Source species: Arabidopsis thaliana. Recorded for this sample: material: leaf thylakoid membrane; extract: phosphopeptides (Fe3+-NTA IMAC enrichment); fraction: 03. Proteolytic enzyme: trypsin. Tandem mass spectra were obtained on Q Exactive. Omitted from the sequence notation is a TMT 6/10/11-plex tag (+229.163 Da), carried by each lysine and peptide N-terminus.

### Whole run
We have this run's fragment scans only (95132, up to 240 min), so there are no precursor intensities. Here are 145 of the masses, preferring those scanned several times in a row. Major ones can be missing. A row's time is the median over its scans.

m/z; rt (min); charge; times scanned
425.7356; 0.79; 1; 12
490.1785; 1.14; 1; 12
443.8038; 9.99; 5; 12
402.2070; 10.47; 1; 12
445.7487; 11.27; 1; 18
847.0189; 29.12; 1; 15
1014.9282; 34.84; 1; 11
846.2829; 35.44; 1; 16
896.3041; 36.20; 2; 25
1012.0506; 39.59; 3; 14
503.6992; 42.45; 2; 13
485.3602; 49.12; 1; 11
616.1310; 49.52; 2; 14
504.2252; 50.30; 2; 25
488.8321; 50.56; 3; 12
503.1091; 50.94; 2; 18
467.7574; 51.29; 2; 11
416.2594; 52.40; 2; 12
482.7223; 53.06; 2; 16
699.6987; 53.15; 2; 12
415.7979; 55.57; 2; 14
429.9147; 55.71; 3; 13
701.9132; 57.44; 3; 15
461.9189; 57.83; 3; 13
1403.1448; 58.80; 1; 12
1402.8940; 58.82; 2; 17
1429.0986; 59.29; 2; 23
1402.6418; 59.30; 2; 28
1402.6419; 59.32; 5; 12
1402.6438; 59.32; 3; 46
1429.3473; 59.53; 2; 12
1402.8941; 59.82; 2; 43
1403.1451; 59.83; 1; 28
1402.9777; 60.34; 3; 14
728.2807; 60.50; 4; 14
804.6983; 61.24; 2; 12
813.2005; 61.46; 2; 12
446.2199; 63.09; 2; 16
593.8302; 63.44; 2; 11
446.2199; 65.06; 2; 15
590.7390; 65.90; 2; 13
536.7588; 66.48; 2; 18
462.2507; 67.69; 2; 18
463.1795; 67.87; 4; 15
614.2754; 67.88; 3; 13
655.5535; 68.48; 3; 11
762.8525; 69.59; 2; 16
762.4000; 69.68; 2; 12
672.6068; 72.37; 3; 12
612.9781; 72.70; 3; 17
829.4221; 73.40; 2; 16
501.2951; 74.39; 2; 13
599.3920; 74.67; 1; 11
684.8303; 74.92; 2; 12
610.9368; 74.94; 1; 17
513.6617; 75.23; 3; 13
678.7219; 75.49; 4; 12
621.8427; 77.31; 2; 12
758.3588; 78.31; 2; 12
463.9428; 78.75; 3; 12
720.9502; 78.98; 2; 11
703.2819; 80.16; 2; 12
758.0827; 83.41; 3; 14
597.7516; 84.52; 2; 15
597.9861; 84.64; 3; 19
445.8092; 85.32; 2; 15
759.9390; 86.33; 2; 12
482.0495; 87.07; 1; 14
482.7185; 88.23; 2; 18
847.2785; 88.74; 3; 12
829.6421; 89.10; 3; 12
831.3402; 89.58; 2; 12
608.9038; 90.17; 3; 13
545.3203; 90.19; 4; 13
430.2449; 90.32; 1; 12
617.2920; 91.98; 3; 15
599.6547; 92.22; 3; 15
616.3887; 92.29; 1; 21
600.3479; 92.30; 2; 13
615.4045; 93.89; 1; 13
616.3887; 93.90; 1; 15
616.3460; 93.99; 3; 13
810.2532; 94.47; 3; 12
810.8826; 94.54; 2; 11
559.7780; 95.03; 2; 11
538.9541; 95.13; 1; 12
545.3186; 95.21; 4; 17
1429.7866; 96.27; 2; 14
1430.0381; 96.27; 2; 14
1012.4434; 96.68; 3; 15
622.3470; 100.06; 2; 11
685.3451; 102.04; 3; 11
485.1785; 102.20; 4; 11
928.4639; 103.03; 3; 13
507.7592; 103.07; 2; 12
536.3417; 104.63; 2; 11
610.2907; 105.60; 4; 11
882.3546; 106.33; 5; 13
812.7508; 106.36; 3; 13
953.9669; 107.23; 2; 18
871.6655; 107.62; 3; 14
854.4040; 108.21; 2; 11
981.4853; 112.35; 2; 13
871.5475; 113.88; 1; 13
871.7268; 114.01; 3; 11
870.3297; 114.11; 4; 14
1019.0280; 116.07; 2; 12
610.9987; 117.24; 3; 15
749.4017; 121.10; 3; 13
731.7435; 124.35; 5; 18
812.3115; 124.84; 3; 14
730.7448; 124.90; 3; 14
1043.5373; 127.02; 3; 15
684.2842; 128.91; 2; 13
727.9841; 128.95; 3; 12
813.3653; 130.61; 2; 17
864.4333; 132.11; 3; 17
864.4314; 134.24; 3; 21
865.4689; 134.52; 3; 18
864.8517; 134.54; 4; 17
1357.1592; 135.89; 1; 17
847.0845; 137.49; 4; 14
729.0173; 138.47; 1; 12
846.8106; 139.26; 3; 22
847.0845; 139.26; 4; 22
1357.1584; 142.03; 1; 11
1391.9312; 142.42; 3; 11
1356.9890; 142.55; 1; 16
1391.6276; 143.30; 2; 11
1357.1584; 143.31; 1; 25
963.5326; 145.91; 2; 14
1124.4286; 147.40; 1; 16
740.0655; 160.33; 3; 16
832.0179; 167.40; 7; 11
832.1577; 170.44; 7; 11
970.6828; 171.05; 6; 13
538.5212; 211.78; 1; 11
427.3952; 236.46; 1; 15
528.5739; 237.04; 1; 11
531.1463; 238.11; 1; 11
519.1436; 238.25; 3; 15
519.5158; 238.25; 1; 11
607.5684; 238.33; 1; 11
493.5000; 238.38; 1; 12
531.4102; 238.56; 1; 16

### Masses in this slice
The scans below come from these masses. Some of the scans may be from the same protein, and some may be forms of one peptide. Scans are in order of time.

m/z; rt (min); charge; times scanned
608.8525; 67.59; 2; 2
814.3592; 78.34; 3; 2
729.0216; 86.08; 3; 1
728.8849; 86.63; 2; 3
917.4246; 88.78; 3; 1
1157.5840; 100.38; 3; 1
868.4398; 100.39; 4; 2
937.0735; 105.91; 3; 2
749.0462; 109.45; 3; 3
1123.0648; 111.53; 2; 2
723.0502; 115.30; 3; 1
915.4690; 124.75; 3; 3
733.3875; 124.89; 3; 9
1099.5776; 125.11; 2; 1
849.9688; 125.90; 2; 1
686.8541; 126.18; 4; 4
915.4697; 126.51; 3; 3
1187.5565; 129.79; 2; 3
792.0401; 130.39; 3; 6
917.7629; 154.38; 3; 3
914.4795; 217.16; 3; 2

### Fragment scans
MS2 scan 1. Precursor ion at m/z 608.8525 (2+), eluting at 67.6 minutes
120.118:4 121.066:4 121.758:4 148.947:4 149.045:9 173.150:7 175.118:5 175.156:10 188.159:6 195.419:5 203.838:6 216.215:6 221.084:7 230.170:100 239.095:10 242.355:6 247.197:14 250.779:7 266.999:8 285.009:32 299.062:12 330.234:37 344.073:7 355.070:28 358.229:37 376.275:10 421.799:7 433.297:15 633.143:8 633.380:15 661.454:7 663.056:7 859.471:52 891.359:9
Annotated peaks: tag ion = 230.170, a1 = 330.234, b1 = 358.229, y1 = 376.275, y2 = 433.297, y4 = 633.380, y6 = 859.471
Candidate: QPEAEGK
How sure: 50%
Other contenders: none

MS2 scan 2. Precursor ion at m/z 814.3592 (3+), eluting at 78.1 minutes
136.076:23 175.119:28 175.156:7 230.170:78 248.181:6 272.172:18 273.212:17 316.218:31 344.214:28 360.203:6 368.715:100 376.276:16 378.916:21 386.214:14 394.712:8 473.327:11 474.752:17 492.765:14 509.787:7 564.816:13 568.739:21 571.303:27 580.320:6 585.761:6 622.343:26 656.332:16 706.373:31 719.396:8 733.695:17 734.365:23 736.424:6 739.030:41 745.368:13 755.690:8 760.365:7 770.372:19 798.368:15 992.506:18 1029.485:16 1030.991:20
Annotated peaks: immonium Y = 136.076, y1 = 175.119, tag ion = 230.170, y2 = 272.172, a1 = 316.218, b1 = 344.214, y6-NH3++ = 360.203, y6++ = 368.715, y3 = 386.214, b4-CH4SO = 571.303, y5-NH3 = 622.343, y12-H3PO4++ = 656.332, y6-NH3 = 719.396, b5-CH4SO = 734.365, y6 = 736.424, a5 = 770.372, b5 = 798.368
Candidate: NM[+15.9949]GSYM[+15.9949]SSSQGFS[+79.9663]PPRNPR
How sure: 75%
Other contenders: NM[+15.9949]GSYM[+15.9949]SSS[+79.9663]QGFSPPRNPR (confidence 5%); NM[+15.9949]GSYM[+15.9949]SS[+79.9663]SQGFSPPRNPR (confidence 5%)
Same sequence; the site is what is uncertain.

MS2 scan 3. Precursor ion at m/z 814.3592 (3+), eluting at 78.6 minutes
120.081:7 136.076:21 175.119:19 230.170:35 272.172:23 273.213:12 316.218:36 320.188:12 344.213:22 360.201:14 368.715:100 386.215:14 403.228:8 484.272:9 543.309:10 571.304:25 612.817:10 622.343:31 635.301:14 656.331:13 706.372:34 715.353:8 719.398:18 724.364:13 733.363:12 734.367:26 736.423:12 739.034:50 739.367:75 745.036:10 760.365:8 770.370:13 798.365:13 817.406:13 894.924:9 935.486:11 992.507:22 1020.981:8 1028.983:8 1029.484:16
Annotated peaks: immonium F = 120.081, immonium Y = 136.076, y1 = 175.119, tag ion = 230.170, y2 = 272.172, a1 = 316.218, y5++ = 320.188, b1 = 344.213, y6-NH3++ = 360.201, y6++ = 368.715, y3 = 386.215, y7-H3PO4++ = 403.228, b3-CH4SO = 484.272, b4-CH4SO = 571.304, y11-H3PO4++ = 612.817, y5-NH3 = 622.343, b4 = 635.301, y12-H3PO4++ = 656.331, y6-NH3 = 719.398, b5-CH4SO = 734.367, y6 = 736.423, a5 = 770.370, b5 = 798.365
Candidate: NM[+15.9949]GSYM[+15.9949]SSSQGFS[+79.9663]PPRNPR
How sure: 95%
Other contenders: NM[+15.9949]GSYM[+15.9949]SSS[+79.9663]QGFSPPRNPR (confidence 5%)
Same sequence; the site is what is uncertain.

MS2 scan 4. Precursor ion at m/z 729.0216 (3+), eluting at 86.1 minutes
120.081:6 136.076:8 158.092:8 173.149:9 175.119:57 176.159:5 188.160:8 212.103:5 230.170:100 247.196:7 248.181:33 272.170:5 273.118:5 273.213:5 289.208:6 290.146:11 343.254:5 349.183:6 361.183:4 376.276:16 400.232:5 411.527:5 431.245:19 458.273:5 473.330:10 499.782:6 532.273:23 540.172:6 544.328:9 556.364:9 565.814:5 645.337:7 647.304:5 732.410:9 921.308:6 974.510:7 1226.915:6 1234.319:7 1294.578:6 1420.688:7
Annotated peaks: y1-NH3 = 158.092, y1 = 175.119, tag ion = 230.170, y2-NH3 = 273.118, a1 = 289.208, y2 = 290.146, b2 = 431.245, y4 = 532.273, b3 = 544.328, y5 = 647.304, b5 = 732.410
Candidate: SNLTSVNRGS[+79.9663]NVDLEDR
How sure: 75%
Other contenders: SNLT[+79.9663]SVNRGSNVDLEDR (confidence 10%); SNLTS[+79.9663]VNRGSNVDLEDR (confidence 5%)
Same sequence; the site is what is uncertain.

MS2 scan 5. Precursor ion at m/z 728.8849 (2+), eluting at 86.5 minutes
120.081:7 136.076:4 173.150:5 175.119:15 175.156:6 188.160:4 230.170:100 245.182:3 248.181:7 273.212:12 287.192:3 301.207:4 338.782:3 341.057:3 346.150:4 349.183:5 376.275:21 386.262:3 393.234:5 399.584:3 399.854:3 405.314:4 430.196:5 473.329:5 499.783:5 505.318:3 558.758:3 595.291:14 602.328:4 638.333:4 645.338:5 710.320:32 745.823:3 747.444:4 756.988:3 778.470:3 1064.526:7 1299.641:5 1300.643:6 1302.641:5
Annotated peaks: immonium Y = 136.076, tag ion = 230.170, y1 = 376.275, b1 = 393.234, y2 = 505.318, b3 = 595.291, b4 = 710.320, y4 = 747.444, y7 = 1064.526
Candidate: YSDDIEEK
How sure: 99%
Other contenders: none

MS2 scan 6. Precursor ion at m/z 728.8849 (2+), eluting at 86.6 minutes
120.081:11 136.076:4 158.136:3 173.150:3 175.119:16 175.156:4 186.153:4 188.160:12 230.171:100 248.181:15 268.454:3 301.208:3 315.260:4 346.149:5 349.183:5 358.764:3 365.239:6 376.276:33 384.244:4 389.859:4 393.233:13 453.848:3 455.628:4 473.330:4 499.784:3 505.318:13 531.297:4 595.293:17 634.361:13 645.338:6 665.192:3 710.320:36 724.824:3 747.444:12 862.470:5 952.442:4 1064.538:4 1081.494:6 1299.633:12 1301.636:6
Same precursor as scan 5 and at about the same time. Recurring here: that scan's b1, b3, b4, y1, y2, y4 and y7.
Annotated peaks: immonium Y = 136.076, tag ion = 230.171, a1 = 365.239, y1 = 376.276, b1 = 393.233, y2 = 505.318, b3 = 595.293, y3 = 634.361, b4 = 710.320, y4 = 747.444, y5 = 862.470, b6 = 952.442, y7 = 1064.538, b7 = 1081.494
Candidate: YSDDIEEK
How sure: 99%
Other contenders: none

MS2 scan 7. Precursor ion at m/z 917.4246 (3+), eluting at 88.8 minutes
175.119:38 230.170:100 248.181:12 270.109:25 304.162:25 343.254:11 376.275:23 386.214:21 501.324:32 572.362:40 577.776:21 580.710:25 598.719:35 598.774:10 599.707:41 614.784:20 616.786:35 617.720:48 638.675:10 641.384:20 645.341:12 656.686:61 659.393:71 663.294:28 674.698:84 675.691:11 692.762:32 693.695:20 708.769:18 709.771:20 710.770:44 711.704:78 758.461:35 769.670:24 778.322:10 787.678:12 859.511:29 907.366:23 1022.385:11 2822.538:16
Annotated peaks: y1 = 175.119, tag ion = 230.170, int(PGD) = 270.109, y2 = 304.162, b1 = 343.254, b3 = 501.324, b4 = 572.362, b5-H2O = 641.384, b5 = 659.393, y5 = 663.294, b6 = 758.461, y6 = 778.322, b7 = 859.511, y7 = 907.366, y8 = 1022.385
Candidate: ISAASVTPGDTNQQEDEDETEER
How sure: 99%
Other contenders: none

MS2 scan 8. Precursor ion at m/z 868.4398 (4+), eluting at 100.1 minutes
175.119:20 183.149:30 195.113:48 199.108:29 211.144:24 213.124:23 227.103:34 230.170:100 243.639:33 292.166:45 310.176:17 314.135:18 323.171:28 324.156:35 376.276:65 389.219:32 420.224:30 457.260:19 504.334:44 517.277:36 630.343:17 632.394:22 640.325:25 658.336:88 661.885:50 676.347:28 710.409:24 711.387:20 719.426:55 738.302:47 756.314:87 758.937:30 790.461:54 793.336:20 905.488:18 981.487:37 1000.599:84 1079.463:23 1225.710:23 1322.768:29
Annotated peaks: int(PL-CO) = 183.149, int(PP) = 195.113, int(PE-CO) = 199.108, int(PL) = 211.144, int(PE) = 227.103, tag ion = 230.170, int(PPP) = 292.166, int(PES) = 314.135, int(PPQ) = 323.171, int(PPE) = 324.156, y1 = 376.276, int(PPPP) = 389.219, int(PPPQ) = 420.224, b3-H3PO4 = 457.260, y2 = 504.334, int(PPPPQ) = 517.277, y3 = 632.394, b5-H3PO4 = 658.336, y10++ = 661.885, y11++ = 710.409, y4 = 719.426, b5-H2O = 738.302, b5 = 756.314, y12++ = 758.937, y5 = 790.461, b8-H3PO4 = 981.487, y7 = 1000.599, b8 = 1079.463, y9 = 1225.710, y10 = 1322.768
Candidate: ASS[+79.9663]SNPPEPESSSPPPPPPPPQPLASQQK
How sure: 45%
Other contenders: AS[+79.9663]SSNPPEPESSSPPPPPPPPQPLASQQK (confidence 40%)
Same sequence; the site is what is uncertain.

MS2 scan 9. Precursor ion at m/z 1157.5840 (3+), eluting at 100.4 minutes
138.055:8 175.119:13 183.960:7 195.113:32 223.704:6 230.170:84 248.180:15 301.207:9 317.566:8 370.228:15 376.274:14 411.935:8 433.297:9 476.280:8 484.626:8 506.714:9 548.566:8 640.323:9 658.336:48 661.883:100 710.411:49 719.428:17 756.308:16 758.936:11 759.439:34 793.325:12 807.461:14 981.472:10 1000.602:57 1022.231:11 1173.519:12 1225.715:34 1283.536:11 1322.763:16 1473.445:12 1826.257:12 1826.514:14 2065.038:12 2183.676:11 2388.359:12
Annotated peaks: int(PP) = 195.113, tag ion = 230.170, b1 = 301.207, b2-H3PO4 = 370.228, y1 = 376.274, b5-H3PO4 = 658.336, y10++ = 661.883, y11++ = 710.411, y4 = 719.428, b5 = 756.308, y12++ = 758.936, y13++ = 807.461, b8-H3PO4 = 981.472, y7 = 1000.602, y9 = 1225.715, y10 = 1322.763
Candidate: AS[+79.9663]SSNPPEPESSSPPPPPPPPQPLASQQK
How sure: 65%
Other contenders: ASSS[+79.9663]NPPEPESSSPPPPPPPPQPLASQQK (confidence 15%); ASS[+79.9663]SNPPEPESSSPPPPPPPPQPLASQQK (confidence 10%)
Same sequence; the site is what is uncertain.

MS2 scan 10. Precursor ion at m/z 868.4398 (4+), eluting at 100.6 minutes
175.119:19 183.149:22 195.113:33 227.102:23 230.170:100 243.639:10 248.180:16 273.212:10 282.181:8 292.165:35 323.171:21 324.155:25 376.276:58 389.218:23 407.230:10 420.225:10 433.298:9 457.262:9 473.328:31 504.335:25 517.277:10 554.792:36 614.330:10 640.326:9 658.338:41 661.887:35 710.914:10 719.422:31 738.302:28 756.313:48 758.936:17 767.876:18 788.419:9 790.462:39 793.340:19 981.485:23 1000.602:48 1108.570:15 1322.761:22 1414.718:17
Annotated peaks: int(PP) = 195.113, int(PE) = 227.102, tag ion = 230.170, a1 = 273.212, int(PLA) = 282.181, int(PPP) = 292.165, int(PPQ) = 323.171, int(PPE) = 324.155, y1 = 376.276, int(PPPP) = 389.218, int(PPPQ) = 420.225, b3-H3PO4 = 457.262, y2 = 504.335, int(PPPPQ) = 517.277, int(PPPPPQ) = 614.330, b5-H3PO4 = 658.338, y10++ = 661.887, y4 = 719.422, b5-H2O = 738.302, b5 = 756.313, y12++ = 758.936, y5 = 790.462, b8-H3PO4 = 981.485, y7 = 1000.602, y10 = 1322.761
Candidate: ASS[+79.9663]SNPPEPESSSPPPPPPPPQPLASQQK
How sure: 45%
Other contenders: AS[+79.9663]SSNPPEPESSSPPPPPPPPQPLASQQK (confidence 40%); ASSS[+79.9663]NPPEPESSSPPPPPPPPQPLASQQK (confidence 5%)
Same sequence; the site is what is uncertain.

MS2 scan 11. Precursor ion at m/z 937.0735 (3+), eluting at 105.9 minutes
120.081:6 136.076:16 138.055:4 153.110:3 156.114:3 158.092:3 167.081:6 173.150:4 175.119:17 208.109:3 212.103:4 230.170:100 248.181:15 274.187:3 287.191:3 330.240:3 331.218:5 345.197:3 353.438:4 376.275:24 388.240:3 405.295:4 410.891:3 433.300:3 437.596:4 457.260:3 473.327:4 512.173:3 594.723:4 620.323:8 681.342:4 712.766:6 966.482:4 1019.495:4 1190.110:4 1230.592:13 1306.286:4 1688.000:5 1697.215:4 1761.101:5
Annotated peaks: immonium F = 120.081, immonium Y = 136.076, y1-NH3 = 158.092, y1 = 175.119, tag ion = 230.170, y2 = 274.187, b1 = 287.191, b2 = 388.240, b3-H3PO4 = 457.260, b4-H3PO4 = 620.323, y9 = 1019.495, y11 = 1230.592
Candidate: GTS[+79.9663]YSESNNNTDPNSGGYFAYVR
How sure: 55%
Other contenders: GTSYS[+79.9663]ESNNNTDPNSGGYFAYVR (confidence 15%); GTSYSES[+79.9663]NNNTDPNSGGYFAYVR (confidence 10%); GTSYSESNNNT[+79.9663]DPNSGGYFAYVR (confidence 5%)
Same sequence; the site is what is uncertain.

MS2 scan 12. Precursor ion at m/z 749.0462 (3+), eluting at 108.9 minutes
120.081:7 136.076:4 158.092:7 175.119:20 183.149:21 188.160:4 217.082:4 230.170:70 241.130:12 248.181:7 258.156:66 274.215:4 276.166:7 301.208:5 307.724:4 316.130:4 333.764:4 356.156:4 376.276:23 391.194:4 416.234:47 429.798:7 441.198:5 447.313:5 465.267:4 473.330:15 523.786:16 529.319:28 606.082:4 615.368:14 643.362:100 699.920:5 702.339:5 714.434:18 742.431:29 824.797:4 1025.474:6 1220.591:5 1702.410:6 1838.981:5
Annotated peaks: y1-NH3 = 158.092, y1 = 175.119, int(TD) = 217.082, tag ion = 230.170, y2-H2O = 258.156, y2 = 276.166, b1 = 301.208, y3 = 391.194, b2 = 416.234, int(PLDD) = 441.198, b3 = 529.319, a4 = 615.368, b4 = 643.362, y6-H2O = 702.339, a5 = 714.434, b5 = 742.431
Candidate: ADLNVPLDDNQTITDDTR
How sure: 90%
Other contenders: none

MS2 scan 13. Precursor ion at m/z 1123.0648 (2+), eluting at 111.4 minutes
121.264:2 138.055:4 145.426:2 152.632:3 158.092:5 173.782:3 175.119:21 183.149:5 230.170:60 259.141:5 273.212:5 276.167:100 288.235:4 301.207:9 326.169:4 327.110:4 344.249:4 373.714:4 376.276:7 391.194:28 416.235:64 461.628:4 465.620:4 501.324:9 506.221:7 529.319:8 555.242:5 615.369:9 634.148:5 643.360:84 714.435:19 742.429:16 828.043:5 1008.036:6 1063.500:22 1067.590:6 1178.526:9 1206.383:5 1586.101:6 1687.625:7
The same neutral mass as scan 12, in a different charge state, but 2 min later. The peaks in common include scan 12's b1, b2, b3, b4, b5, y1, y2 and y3.
Annotated peaks: y1-NH3 = 158.092, y1 = 175.119, tag ion = 230.170, y2-NH3 = 259.141, a1 = 273.212, y2 = 276.167, b1 = 301.207, int(PLD) = 326.169, y3 = 391.194, b2 = 416.235, a3 = 501.324, y4 = 506.221, b3 = 529.319, int(PLDDN) = 555.242, a4 = 615.369, b4 = 643.360, a5 = 714.435, b5 = 742.429, y9 = 1063.500, b8 = 1067.590, y10 = 1178.526
Candidate: ADLNVPLDDNQTITDDTR
How sure: 99%
Other contenders: none

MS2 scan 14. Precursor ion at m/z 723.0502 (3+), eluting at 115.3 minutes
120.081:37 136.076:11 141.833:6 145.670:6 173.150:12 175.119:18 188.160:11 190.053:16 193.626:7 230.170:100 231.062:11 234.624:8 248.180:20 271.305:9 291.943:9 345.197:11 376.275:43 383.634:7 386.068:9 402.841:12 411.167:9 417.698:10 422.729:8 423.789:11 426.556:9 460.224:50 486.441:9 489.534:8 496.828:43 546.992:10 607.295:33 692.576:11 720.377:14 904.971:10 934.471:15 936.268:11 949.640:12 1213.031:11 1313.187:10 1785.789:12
Annotated peaks: immonium F = 120.081, y1 = 175.119, tag ion = 230.170, b1 = 345.197, b2 = 460.224, b3 = 607.295, b4 = 720.377, b6 = 934.471
Candidate: DDFIVDDEGLKETGR
How sure: 90%
Other contenders: none

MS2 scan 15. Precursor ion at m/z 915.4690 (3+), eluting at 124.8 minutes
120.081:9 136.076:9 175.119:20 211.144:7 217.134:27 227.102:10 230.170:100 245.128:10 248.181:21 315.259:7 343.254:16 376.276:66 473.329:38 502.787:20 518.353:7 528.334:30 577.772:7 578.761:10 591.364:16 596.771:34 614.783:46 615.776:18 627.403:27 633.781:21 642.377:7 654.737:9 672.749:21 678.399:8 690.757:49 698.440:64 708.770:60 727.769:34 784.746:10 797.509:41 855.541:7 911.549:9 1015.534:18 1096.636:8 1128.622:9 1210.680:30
Annotated peaks: immonium F = 120.081, tag ion = 230.170, a1 = 315.259, b1 = 343.254, y1 = 376.276, b3 = 528.334, y3 = 591.364, b4 = 627.403, y4 = 678.399, b5 = 698.440, b6 = 797.509, b8 = 911.549, b11 = 1096.636, b12 = 1210.680
Candidate: IGQVAVGGAGGNPFLGQS[+79.9663]M[+15.9949]SSQK
How sure: 90%
Other contenders: IGQVAVGGAGGNPFLGQSM[+15.9949]S[+79.9663]SQK (confidence 10%)
Same sequence; the site is what is uncertain.

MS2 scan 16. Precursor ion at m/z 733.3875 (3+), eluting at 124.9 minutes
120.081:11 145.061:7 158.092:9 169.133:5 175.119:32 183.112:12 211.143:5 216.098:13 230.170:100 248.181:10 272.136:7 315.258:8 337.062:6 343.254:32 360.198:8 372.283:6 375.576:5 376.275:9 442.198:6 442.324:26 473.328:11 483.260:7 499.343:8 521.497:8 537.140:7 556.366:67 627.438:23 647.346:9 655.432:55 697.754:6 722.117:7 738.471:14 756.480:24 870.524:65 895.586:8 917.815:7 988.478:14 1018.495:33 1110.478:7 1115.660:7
Annotated peaks: int(SG) = 145.061, y1-NH3 = 158.092, y1 = 175.119, int(TN) = 216.098, tag ion = 230.170, y2-NH3 = 272.136, a1 = 315.258, b1 = 343.254, y3 = 360.198, b2 = 442.324, b3 = 499.343, b4 = 556.366, a5 = 627.438, y6 = 647.346, b5 = 655.432, b6-H2O = 738.471, b6 = 756.480, b7 = 870.524, y11-H3PO4 = 1018.495
Candidate: LVGGVTNLVSGASS[+79.9663]STVANR
How sure: 40%
Other contenders: LVGGVTNLVSGAS[+79.9663]SSTVANR (confidence 30%); LVGGVTNLVS[+79.9663]GASSSTVANR (confidence 25%)
Same sequence; the site is what is uncertain.

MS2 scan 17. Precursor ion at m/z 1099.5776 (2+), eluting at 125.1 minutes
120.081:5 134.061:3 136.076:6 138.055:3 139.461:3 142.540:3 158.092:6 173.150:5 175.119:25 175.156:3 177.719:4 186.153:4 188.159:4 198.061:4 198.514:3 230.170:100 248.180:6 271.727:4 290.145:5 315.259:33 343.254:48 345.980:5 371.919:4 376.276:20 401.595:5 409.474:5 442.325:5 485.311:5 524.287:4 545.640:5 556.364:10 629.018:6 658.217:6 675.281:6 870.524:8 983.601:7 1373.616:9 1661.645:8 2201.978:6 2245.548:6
Annotated peaks: y1-NH3 = 158.092, y1 = 175.119, tag ion = 230.170, a1 = 315.259, b1 = 343.254, b2 = 442.325, b4 = 556.364, b7 = 870.524, b8 = 983.601
Candidate: LVGGVTNLVS[+79.9663]GASSSTVANR
How sure: 25%
Other contenders: LVGGVTNLVSGAS[+79.9663]SSTVANR (confidence 15%); LVGGVTNLVSGASS[+79.9663]STVANR (confidence 15%); LVGGVTNLVSGASSS[+79.9663]TVANR (confidence 15%)
Same sequence; the site is what is uncertain.

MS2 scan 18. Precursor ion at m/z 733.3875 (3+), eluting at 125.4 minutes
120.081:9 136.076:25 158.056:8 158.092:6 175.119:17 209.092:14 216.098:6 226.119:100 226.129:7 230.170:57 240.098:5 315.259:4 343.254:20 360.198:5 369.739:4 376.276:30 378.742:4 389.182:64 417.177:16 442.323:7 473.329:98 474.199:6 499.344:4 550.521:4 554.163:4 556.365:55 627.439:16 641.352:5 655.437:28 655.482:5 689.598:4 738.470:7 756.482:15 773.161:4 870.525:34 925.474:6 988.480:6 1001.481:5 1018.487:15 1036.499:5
Annotated peaks: y1-NH3 = 158.092, y1 = 175.119, int(SGA) = 216.098, tag ion = 230.170, a1 = 315.259, b1 = 343.254, y3 = 360.198, b2 = 442.323, b3 = 499.344, b4 = 556.365, a5 = 627.439, b5 = 655.437, b6-H2O = 738.470, b6 = 756.482, b7 = 870.525, y11-H3PO4 = 1018.487
Candidate: LVGGVTNLVSGASS[+79.9663]STVANR
How sure: 25%
Other contenders: LVGGVTNLVSGASSS[+79.9663]TVANR (confidence 20%); LVGGVTNLVSGAS[+79.9663]SSTVANR (confidence 20%); LVGGVTNLVS[+79.9663]GASSSTVANR (confidence 15%)
Same sequence; the site is what is uncertain.

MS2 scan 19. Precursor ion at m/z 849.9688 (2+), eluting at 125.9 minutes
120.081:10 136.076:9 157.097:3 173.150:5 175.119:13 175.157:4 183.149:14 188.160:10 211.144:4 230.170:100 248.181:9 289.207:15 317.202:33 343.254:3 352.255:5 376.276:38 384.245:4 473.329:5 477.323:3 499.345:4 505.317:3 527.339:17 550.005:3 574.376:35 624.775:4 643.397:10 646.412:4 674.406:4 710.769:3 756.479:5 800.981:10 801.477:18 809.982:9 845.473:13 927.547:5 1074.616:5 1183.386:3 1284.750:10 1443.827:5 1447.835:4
Annotated peaks: immonium F = 120.081, int(PI-CO) = 183.149, int(PI) = 211.144, tag ion = 230.170, a1 = 289.207, b1 = 317.202, y1 = 376.276, y2 = 477.323, a3 = 499.345, b3 = 527.339, y3 = 574.376, y4-H3PO4 = 643.397, a4 = 646.412, b4 = 674.406, y5-H3PO4 = 756.479, p-H3PO4++ = 800.981, p-H3PO4++ 13C = 801.477, b6 = 845.473, y7-H3PO4 = 927.547, y8-H3PO4 = 1074.616, y10-H3PO4 = 1284.750
Candidate: SPIFGNLS[+79.9663]PTK
How sure: 99%
Other contenders: none

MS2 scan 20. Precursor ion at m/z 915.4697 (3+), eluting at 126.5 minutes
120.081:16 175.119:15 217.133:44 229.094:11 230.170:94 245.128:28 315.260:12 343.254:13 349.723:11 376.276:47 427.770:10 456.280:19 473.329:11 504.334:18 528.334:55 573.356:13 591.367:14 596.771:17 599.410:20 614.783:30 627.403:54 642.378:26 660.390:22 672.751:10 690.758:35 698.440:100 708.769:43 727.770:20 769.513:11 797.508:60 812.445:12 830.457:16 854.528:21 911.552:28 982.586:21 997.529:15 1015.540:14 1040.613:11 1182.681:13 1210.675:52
The same precursor as scan 15, but 2 min later. A modification may sit on another residue here, which would move the fragments between the two sites. The peaks in common include that scan's b3, b4, b5, b6, b8, b12, y1 and y3.
Annotated peaks: immonium F = 120.081, int(PF-CO) = 217.133, int(GGN) = 229.094, tag ion = 230.170, int(PF) = 245.128, a1 = 315.260, b1 = 343.254, y1 = 376.276, y2 = 504.334, b3 = 528.334, y3-H2O = 573.356, y3 = 591.367, a4 = 599.410, b4 = 627.403, y4-H3PO4 = 660.390, b5 = 698.440, a6 = 769.513, b6 = 797.508, b7 = 854.528, b8 = 911.552, b9 = 982.586, a12 = 1182.681, b12 = 1210.675
Candidate: IGQVAVGGAGGNPFLGQSM[+15.9949]S[+79.9663]SQK
How sure: 70%
Other contenders: IGQVAVGGAGGNPFLGQSM[+15.9949]SS[+79.9663]QK (confidence 25%); IGQVAVGGAGGNPFLGQS[+79.9663]M[+15.9949]SSQK (confidence 5%)
Same sequence; the site is what is uncertain.

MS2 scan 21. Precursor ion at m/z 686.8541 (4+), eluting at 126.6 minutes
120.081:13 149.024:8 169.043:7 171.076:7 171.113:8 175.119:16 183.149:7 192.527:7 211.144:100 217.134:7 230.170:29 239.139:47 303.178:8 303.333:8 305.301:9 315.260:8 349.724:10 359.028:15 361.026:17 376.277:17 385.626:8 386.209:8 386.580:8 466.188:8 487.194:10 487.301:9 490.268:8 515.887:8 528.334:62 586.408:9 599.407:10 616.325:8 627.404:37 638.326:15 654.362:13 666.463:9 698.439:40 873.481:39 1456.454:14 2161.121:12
Annotated peaks: immonium F = 120.081, tag ion = 230.170, a1 = 315.260, y1 = 376.277, y2-NH3 = 487.301, b3 = 528.334, a4 = 599.407, b4 = 627.404, b5 = 698.439
Candidate: IGQVAVGGAGGNPFLGQSM[+15.9949]S[+79.9663]SQK
How sure: 25%
Other contenders: IGQVAVGGAGGNPFLGQSM[+15.9949]SS[+79.9663]QK (confidence 20%); IGQVAVGGAGGNPFLGQS[+79.9663]M[+15.9949]SSQK (confidence 15%)
Same sequence; the site is what is uncertain.

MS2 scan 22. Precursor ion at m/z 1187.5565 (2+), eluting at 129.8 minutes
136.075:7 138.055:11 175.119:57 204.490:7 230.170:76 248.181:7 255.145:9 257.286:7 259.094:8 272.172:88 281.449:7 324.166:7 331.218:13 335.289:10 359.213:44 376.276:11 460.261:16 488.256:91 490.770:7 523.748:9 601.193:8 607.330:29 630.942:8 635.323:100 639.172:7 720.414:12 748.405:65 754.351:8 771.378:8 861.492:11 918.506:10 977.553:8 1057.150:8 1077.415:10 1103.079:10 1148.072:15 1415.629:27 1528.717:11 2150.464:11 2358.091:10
Annotated peaks: y1 = 175.119, tag ion = 230.170, y2-NH3 = 255.145, int(EE) = 259.094, y2 = 272.172, a1 = 331.218, b1 = 359.213, a2 = 460.261, b2 = 488.256, a3 = 607.330, b3 = 635.323, a4 = 720.414, b4 = 748.405, y7-H3PO4 = 771.378, b5 = 861.492, b6 = 918.506, y13-H3PO4 = 1415.629, y14-H3PO4 = 1528.717
Candidate: EEFLIGSIEEESQSQS[+79.9663]PR
How sure: 75%
Other contenders: EEFLIGSIEEESQS[+79.9663]QSPR (confidence 10%); EEFLIGSIEEES[+79.9663]QSQSPR (confidence 10%)
Same sequence; the site is what is uncertain.

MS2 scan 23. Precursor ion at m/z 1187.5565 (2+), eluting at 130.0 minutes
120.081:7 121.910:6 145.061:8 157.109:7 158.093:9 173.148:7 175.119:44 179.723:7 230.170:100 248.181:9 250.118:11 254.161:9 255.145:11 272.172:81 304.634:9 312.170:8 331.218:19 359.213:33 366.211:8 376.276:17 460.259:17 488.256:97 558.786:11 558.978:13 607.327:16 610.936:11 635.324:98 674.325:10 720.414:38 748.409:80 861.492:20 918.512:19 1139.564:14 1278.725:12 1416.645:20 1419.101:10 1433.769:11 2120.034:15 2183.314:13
Annotated peaks: immonium F = 120.081, int(GS) = 145.061, y1-H2O = 157.109, y1-NH3 = 158.093, y1 = 175.119, tag ion = 230.170, y2-H2O = 254.161, y2-NH3 = 255.145, y2 = 272.172, a1 = 331.218, b1 = 359.213, a2 = 460.259, b2 = 488.256, a3 = 607.327, b3 = 635.324, a4 = 720.414, b4 = 748.409, b5 = 861.492, b6 = 918.512
Candidate: EEFLIGSIEEESQSQS[+79.9663]PR
How sure: 60%
Other contenders: EEFLIGSIEEESQS[+79.9663]QSPR (confidence 10%); EEFLIGSIEEES[+79.9663]QSQSPR (confidence 10%); EEFLIGS[+79.9663]IEEESQSQSPR (confidence 5%)
Same sequence; the site is what is uncertain.

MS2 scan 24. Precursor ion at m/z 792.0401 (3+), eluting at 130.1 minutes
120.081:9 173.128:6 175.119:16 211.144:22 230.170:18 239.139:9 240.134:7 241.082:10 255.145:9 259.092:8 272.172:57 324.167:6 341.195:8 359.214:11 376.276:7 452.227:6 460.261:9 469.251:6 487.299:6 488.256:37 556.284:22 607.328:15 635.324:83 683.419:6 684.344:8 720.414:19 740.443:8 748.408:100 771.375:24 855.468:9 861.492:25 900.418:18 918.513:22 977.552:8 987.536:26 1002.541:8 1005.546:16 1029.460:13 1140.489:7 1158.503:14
Annotated peaks: immonium F = 120.081, y1 = 175.119, tag ion = 230.170, int(EE-H2O) = 241.082, y2-NH3 = 255.145, int(EE) = 259.092, y2 = 272.172, y3-H3PO4 = 341.195, b1 = 359.214, a2 = 460.261, y4-H3PO4 = 469.251, b2 = 488.256, y5-H3PO4 = 556.284, a3 = 607.328, b3 = 635.324, y6-H3PO4 = 684.344, a4 = 720.414, b4 = 748.408, y7-H3PO4 = 771.375, b5 = 861.492, y8-H3PO4 = 900.418, b6 = 918.513, a7 = 977.552, b7-H2O = 987.536, b7 = 1005.546, y9-H3PO4 = 1029.460, y10-H3PO4 = 1158.503
Candidate: EEFLIGSIEEESQSQS[+79.9663]PR
How sure: 99%
Other contenders: none

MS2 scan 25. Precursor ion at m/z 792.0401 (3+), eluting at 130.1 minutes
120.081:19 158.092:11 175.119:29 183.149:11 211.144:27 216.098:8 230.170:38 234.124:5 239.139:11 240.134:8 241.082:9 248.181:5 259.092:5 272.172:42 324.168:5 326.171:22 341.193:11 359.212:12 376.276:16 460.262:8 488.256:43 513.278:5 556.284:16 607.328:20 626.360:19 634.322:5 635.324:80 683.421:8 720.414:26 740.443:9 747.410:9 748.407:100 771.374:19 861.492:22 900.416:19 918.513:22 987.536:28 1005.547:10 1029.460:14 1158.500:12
The same precursor as scan 24 and at about the same time. Recurring here: that scan's b2, b3, b4, b5, b6, b7, y1 and y2.
Annotated peaks: immonium F = 120.081, y1-NH3 = 158.092, y1 = 175.119, int(SQ) = 216.098, tag ion = 230.170, int(EE-H2O) = 241.082, int(EE) = 259.092, y2 = 272.172, y3-H3PO4 = 341.193, b1 = 359.212, a2 = 460.262, b2 = 488.256, y5-H3PO4 = 556.284, a3 = 607.328, b3 = 635.324, a4 = 720.414, b4 = 748.407, y7-H3PO4 = 771.374, b5 = 861.492, y8-H3PO4 = 900.416, b6 = 918.513, b7-H2O = 987.536, b7 = 1005.547, y9-H3PO4 = 1029.460, y10-H3PO4 = 1158.500
Candidate: EEFLIGSIEEESQSQS[+79.9663]PR
How sure: 98%
Other contenders: none

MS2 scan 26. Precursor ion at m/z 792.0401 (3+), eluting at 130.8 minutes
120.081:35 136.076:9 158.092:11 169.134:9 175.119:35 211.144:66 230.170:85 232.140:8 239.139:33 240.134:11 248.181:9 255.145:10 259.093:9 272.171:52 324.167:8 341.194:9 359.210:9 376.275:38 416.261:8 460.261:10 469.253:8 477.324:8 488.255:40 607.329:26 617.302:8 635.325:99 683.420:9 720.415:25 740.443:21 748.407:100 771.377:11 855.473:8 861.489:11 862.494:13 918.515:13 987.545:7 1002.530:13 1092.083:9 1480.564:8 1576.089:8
Same precursor as scan 24. Shared peaks include scan 24's b1, b2, b3, b4, b5, b6, y1 and y2.
Annotated peaks: immonium F = 120.081, y1-NH3 = 158.092, y1 = 175.119, tag ion = 230.170, y2-NH3 = 255.145, int(EE) = 259.093, y2 = 272.171, y3-H3PO4 = 341.194, b1 = 359.210, a2 = 460.261, y4-H3PO4 = 469.253, b2 = 488.255, a3 = 607.329, b3 = 635.325, a4 = 720.415, b4 = 748.407, y7-H3PO4 = 771.377, b5 = 861.489, b6 = 918.515
Candidate: EEFLIGSIEEESQSQS[+79.9663]PR
How sure: 98%
Other contenders: none

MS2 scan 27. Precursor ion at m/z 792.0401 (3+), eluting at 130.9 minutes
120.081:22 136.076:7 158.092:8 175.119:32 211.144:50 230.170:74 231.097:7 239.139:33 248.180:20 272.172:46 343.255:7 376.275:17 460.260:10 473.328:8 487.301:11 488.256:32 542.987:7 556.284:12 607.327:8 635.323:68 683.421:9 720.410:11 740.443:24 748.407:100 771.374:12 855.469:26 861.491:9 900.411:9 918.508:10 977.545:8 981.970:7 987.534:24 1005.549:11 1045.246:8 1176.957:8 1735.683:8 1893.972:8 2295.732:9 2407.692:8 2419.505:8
The same precursor as scan 24. Recurring here: that scan's b2, b3, b4, b5, b6, b7, y1 and y2.
Annotated peaks: immonium F = 120.081, y1-NH3 = 158.092, y1 = 175.119, tag ion = 230.170, y2 = 272.172, a2 = 460.260, b2 = 488.256, y5-H3PO4 = 556.284, a3 = 607.327, b3 = 635.323, a4 = 720.410, b4 = 748.407, y7-H3PO4 = 771.374, b5 = 861.491, y8-H3PO4 = 900.411, b6 = 918.508, a7 = 977.545, b7-H2O = 987.534, b7 = 1005.549
Candidate: EEFLIGSIEEESQSQS[+79.9663]PR
How sure: 90%
Other contenders: EEFLIGSIEEESQS[+79.9663]QSPR (confidence 10%)
Same sequence; the site is what is uncertain.

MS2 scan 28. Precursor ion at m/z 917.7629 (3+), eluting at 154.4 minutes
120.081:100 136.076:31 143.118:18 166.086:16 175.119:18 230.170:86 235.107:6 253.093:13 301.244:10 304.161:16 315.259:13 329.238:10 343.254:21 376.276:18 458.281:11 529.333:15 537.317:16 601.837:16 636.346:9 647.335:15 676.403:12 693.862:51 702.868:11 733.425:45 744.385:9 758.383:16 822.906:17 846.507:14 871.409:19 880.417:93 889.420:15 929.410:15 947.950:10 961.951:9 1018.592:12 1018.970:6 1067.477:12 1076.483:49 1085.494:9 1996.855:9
Annotated peaks: y1 = 175.119, tag ion = 230.170, y2 = 304.161, a1 = 315.259, b1 = 343.254
Candidate: ISAASVTPGDTNQQEDEDETEER at M+1
How sure: 35%
Other contenders: STENNGQLNDRTSEGEDGQLDSR (confidence 15%)
Another sequence also explains some of the peaks.

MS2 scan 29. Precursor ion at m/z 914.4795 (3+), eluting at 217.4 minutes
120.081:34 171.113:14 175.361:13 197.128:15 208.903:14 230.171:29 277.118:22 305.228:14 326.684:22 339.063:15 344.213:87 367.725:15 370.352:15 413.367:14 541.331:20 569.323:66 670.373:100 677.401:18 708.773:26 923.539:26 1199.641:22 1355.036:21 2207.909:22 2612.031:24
Annotated peaks: immonium F = 120.081, tag ion = 230.171, int(FE) = 277.118, b1 = 344.213, a3 = 541.331, b3 = 569.323, b4 = 670.373, y5 = 677.401, y7 = 923.539, y9 = 1199.641
Candidate: NPQTIPTDGQNFFEFVLEFIR
How sure: 90%
Other contenders: none

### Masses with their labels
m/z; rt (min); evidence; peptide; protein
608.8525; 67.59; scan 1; QPEAEGK (uncertain); rps2, if the peptide is right
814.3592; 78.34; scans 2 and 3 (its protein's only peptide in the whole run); NM[+15.9949]GSYM[+15.9949]SSSQGFS[+79.9663]PPRNPR (site uncertain); F20P5.10 (rests on one peptide)
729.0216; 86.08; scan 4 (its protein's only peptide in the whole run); SNLTSVNRGS[+79.9663]NVDLEDR (site uncertain); APUM4 (rests on one peptide)
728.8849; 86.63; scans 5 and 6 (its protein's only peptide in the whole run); YSDDIEEK; Uncharacterized protein (A0A178VR20) (rests on one peptide)
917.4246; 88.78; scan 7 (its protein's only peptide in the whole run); ISAASVTPGDTNQQEDEDETEER; ATL55 (rests on one peptide)
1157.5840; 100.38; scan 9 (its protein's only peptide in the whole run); AS[+79.9663]SSNPPEPESSSPPPPPPPPQPLASQQK (site uncertain); FKBP17-2 (rests on one peptide)
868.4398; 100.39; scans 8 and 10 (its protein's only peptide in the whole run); ASS[+79.9663]SNPPEPESSSPPPPPPPPQPLASQQK (site uncertain); FKBP17-2 (rests on one peptide)
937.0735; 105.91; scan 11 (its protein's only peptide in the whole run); GTS[+79.9663]YSESNNNTDPNSGGYFAYVR (site uncertain); PUX11 (rests on one peptide)
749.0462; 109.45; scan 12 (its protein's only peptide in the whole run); ADLNVPLDDNQTITDDTR; PGK1 (rests on one peptide)
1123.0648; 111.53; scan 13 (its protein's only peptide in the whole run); ADLNVPLDDNQTITDDTR; PGK1 (rests on one peptide)
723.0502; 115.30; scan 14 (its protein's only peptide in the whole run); DDFIVDDEGLKETGR; hypothetical protein (A0A7G2FBZ2) (rests on one peptide)
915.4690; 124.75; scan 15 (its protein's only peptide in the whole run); IGQVAVGGAGGNPFLGQS[+79.9663]M[+15.9949]SSQK (site uncertain); FTSH5 (rests on one peptide)
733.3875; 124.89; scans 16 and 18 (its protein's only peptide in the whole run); LVGGVTNLVSGASS[+79.9663]STVANR (site uncertain); Expressed protein (O80858) (rests on one peptide)
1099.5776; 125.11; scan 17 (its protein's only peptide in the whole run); LVGGVTNLVS[+79.9663]GASSSTVANR (only a guess); Expressed protein (O80858), if the peptide is right (rests on one peptide)
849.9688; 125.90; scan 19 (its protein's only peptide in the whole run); SPIFGNLS[+79.9663]PTK; ML3 (rests on one peptide)
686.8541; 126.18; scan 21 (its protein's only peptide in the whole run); IGQVAVGGAGGNPFLGQSM[+15.9949]S[+79.9663]SQK (only a guess); FTSH5, if the peptide is right (rests on one peptide)
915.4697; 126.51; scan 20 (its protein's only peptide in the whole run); IGQVAVGGAGGNPFLGQSM[+15.9949]S[+79.9663]SQK (site uncertain); FTSH5 (rests on one peptide)
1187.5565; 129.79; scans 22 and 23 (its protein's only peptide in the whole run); EEFLIGSIEEESQSQS[+79.9663]PR (site uncertain); NTMC2T6.1 (rests on one peptide)
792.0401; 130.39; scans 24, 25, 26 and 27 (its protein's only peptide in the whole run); EEFLIGSIEEESQSQS[+79.9663]PR; NTMC2T6.1 (rests on one peptide)
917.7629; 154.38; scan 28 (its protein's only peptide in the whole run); ISAASVTPGDTNQQEDEDETEER at M+1 (only a guess); ATL55, if the peptide is right (rests on one peptide)
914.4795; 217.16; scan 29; NPQTIPTDGQNFFEFVLEFIR; rps2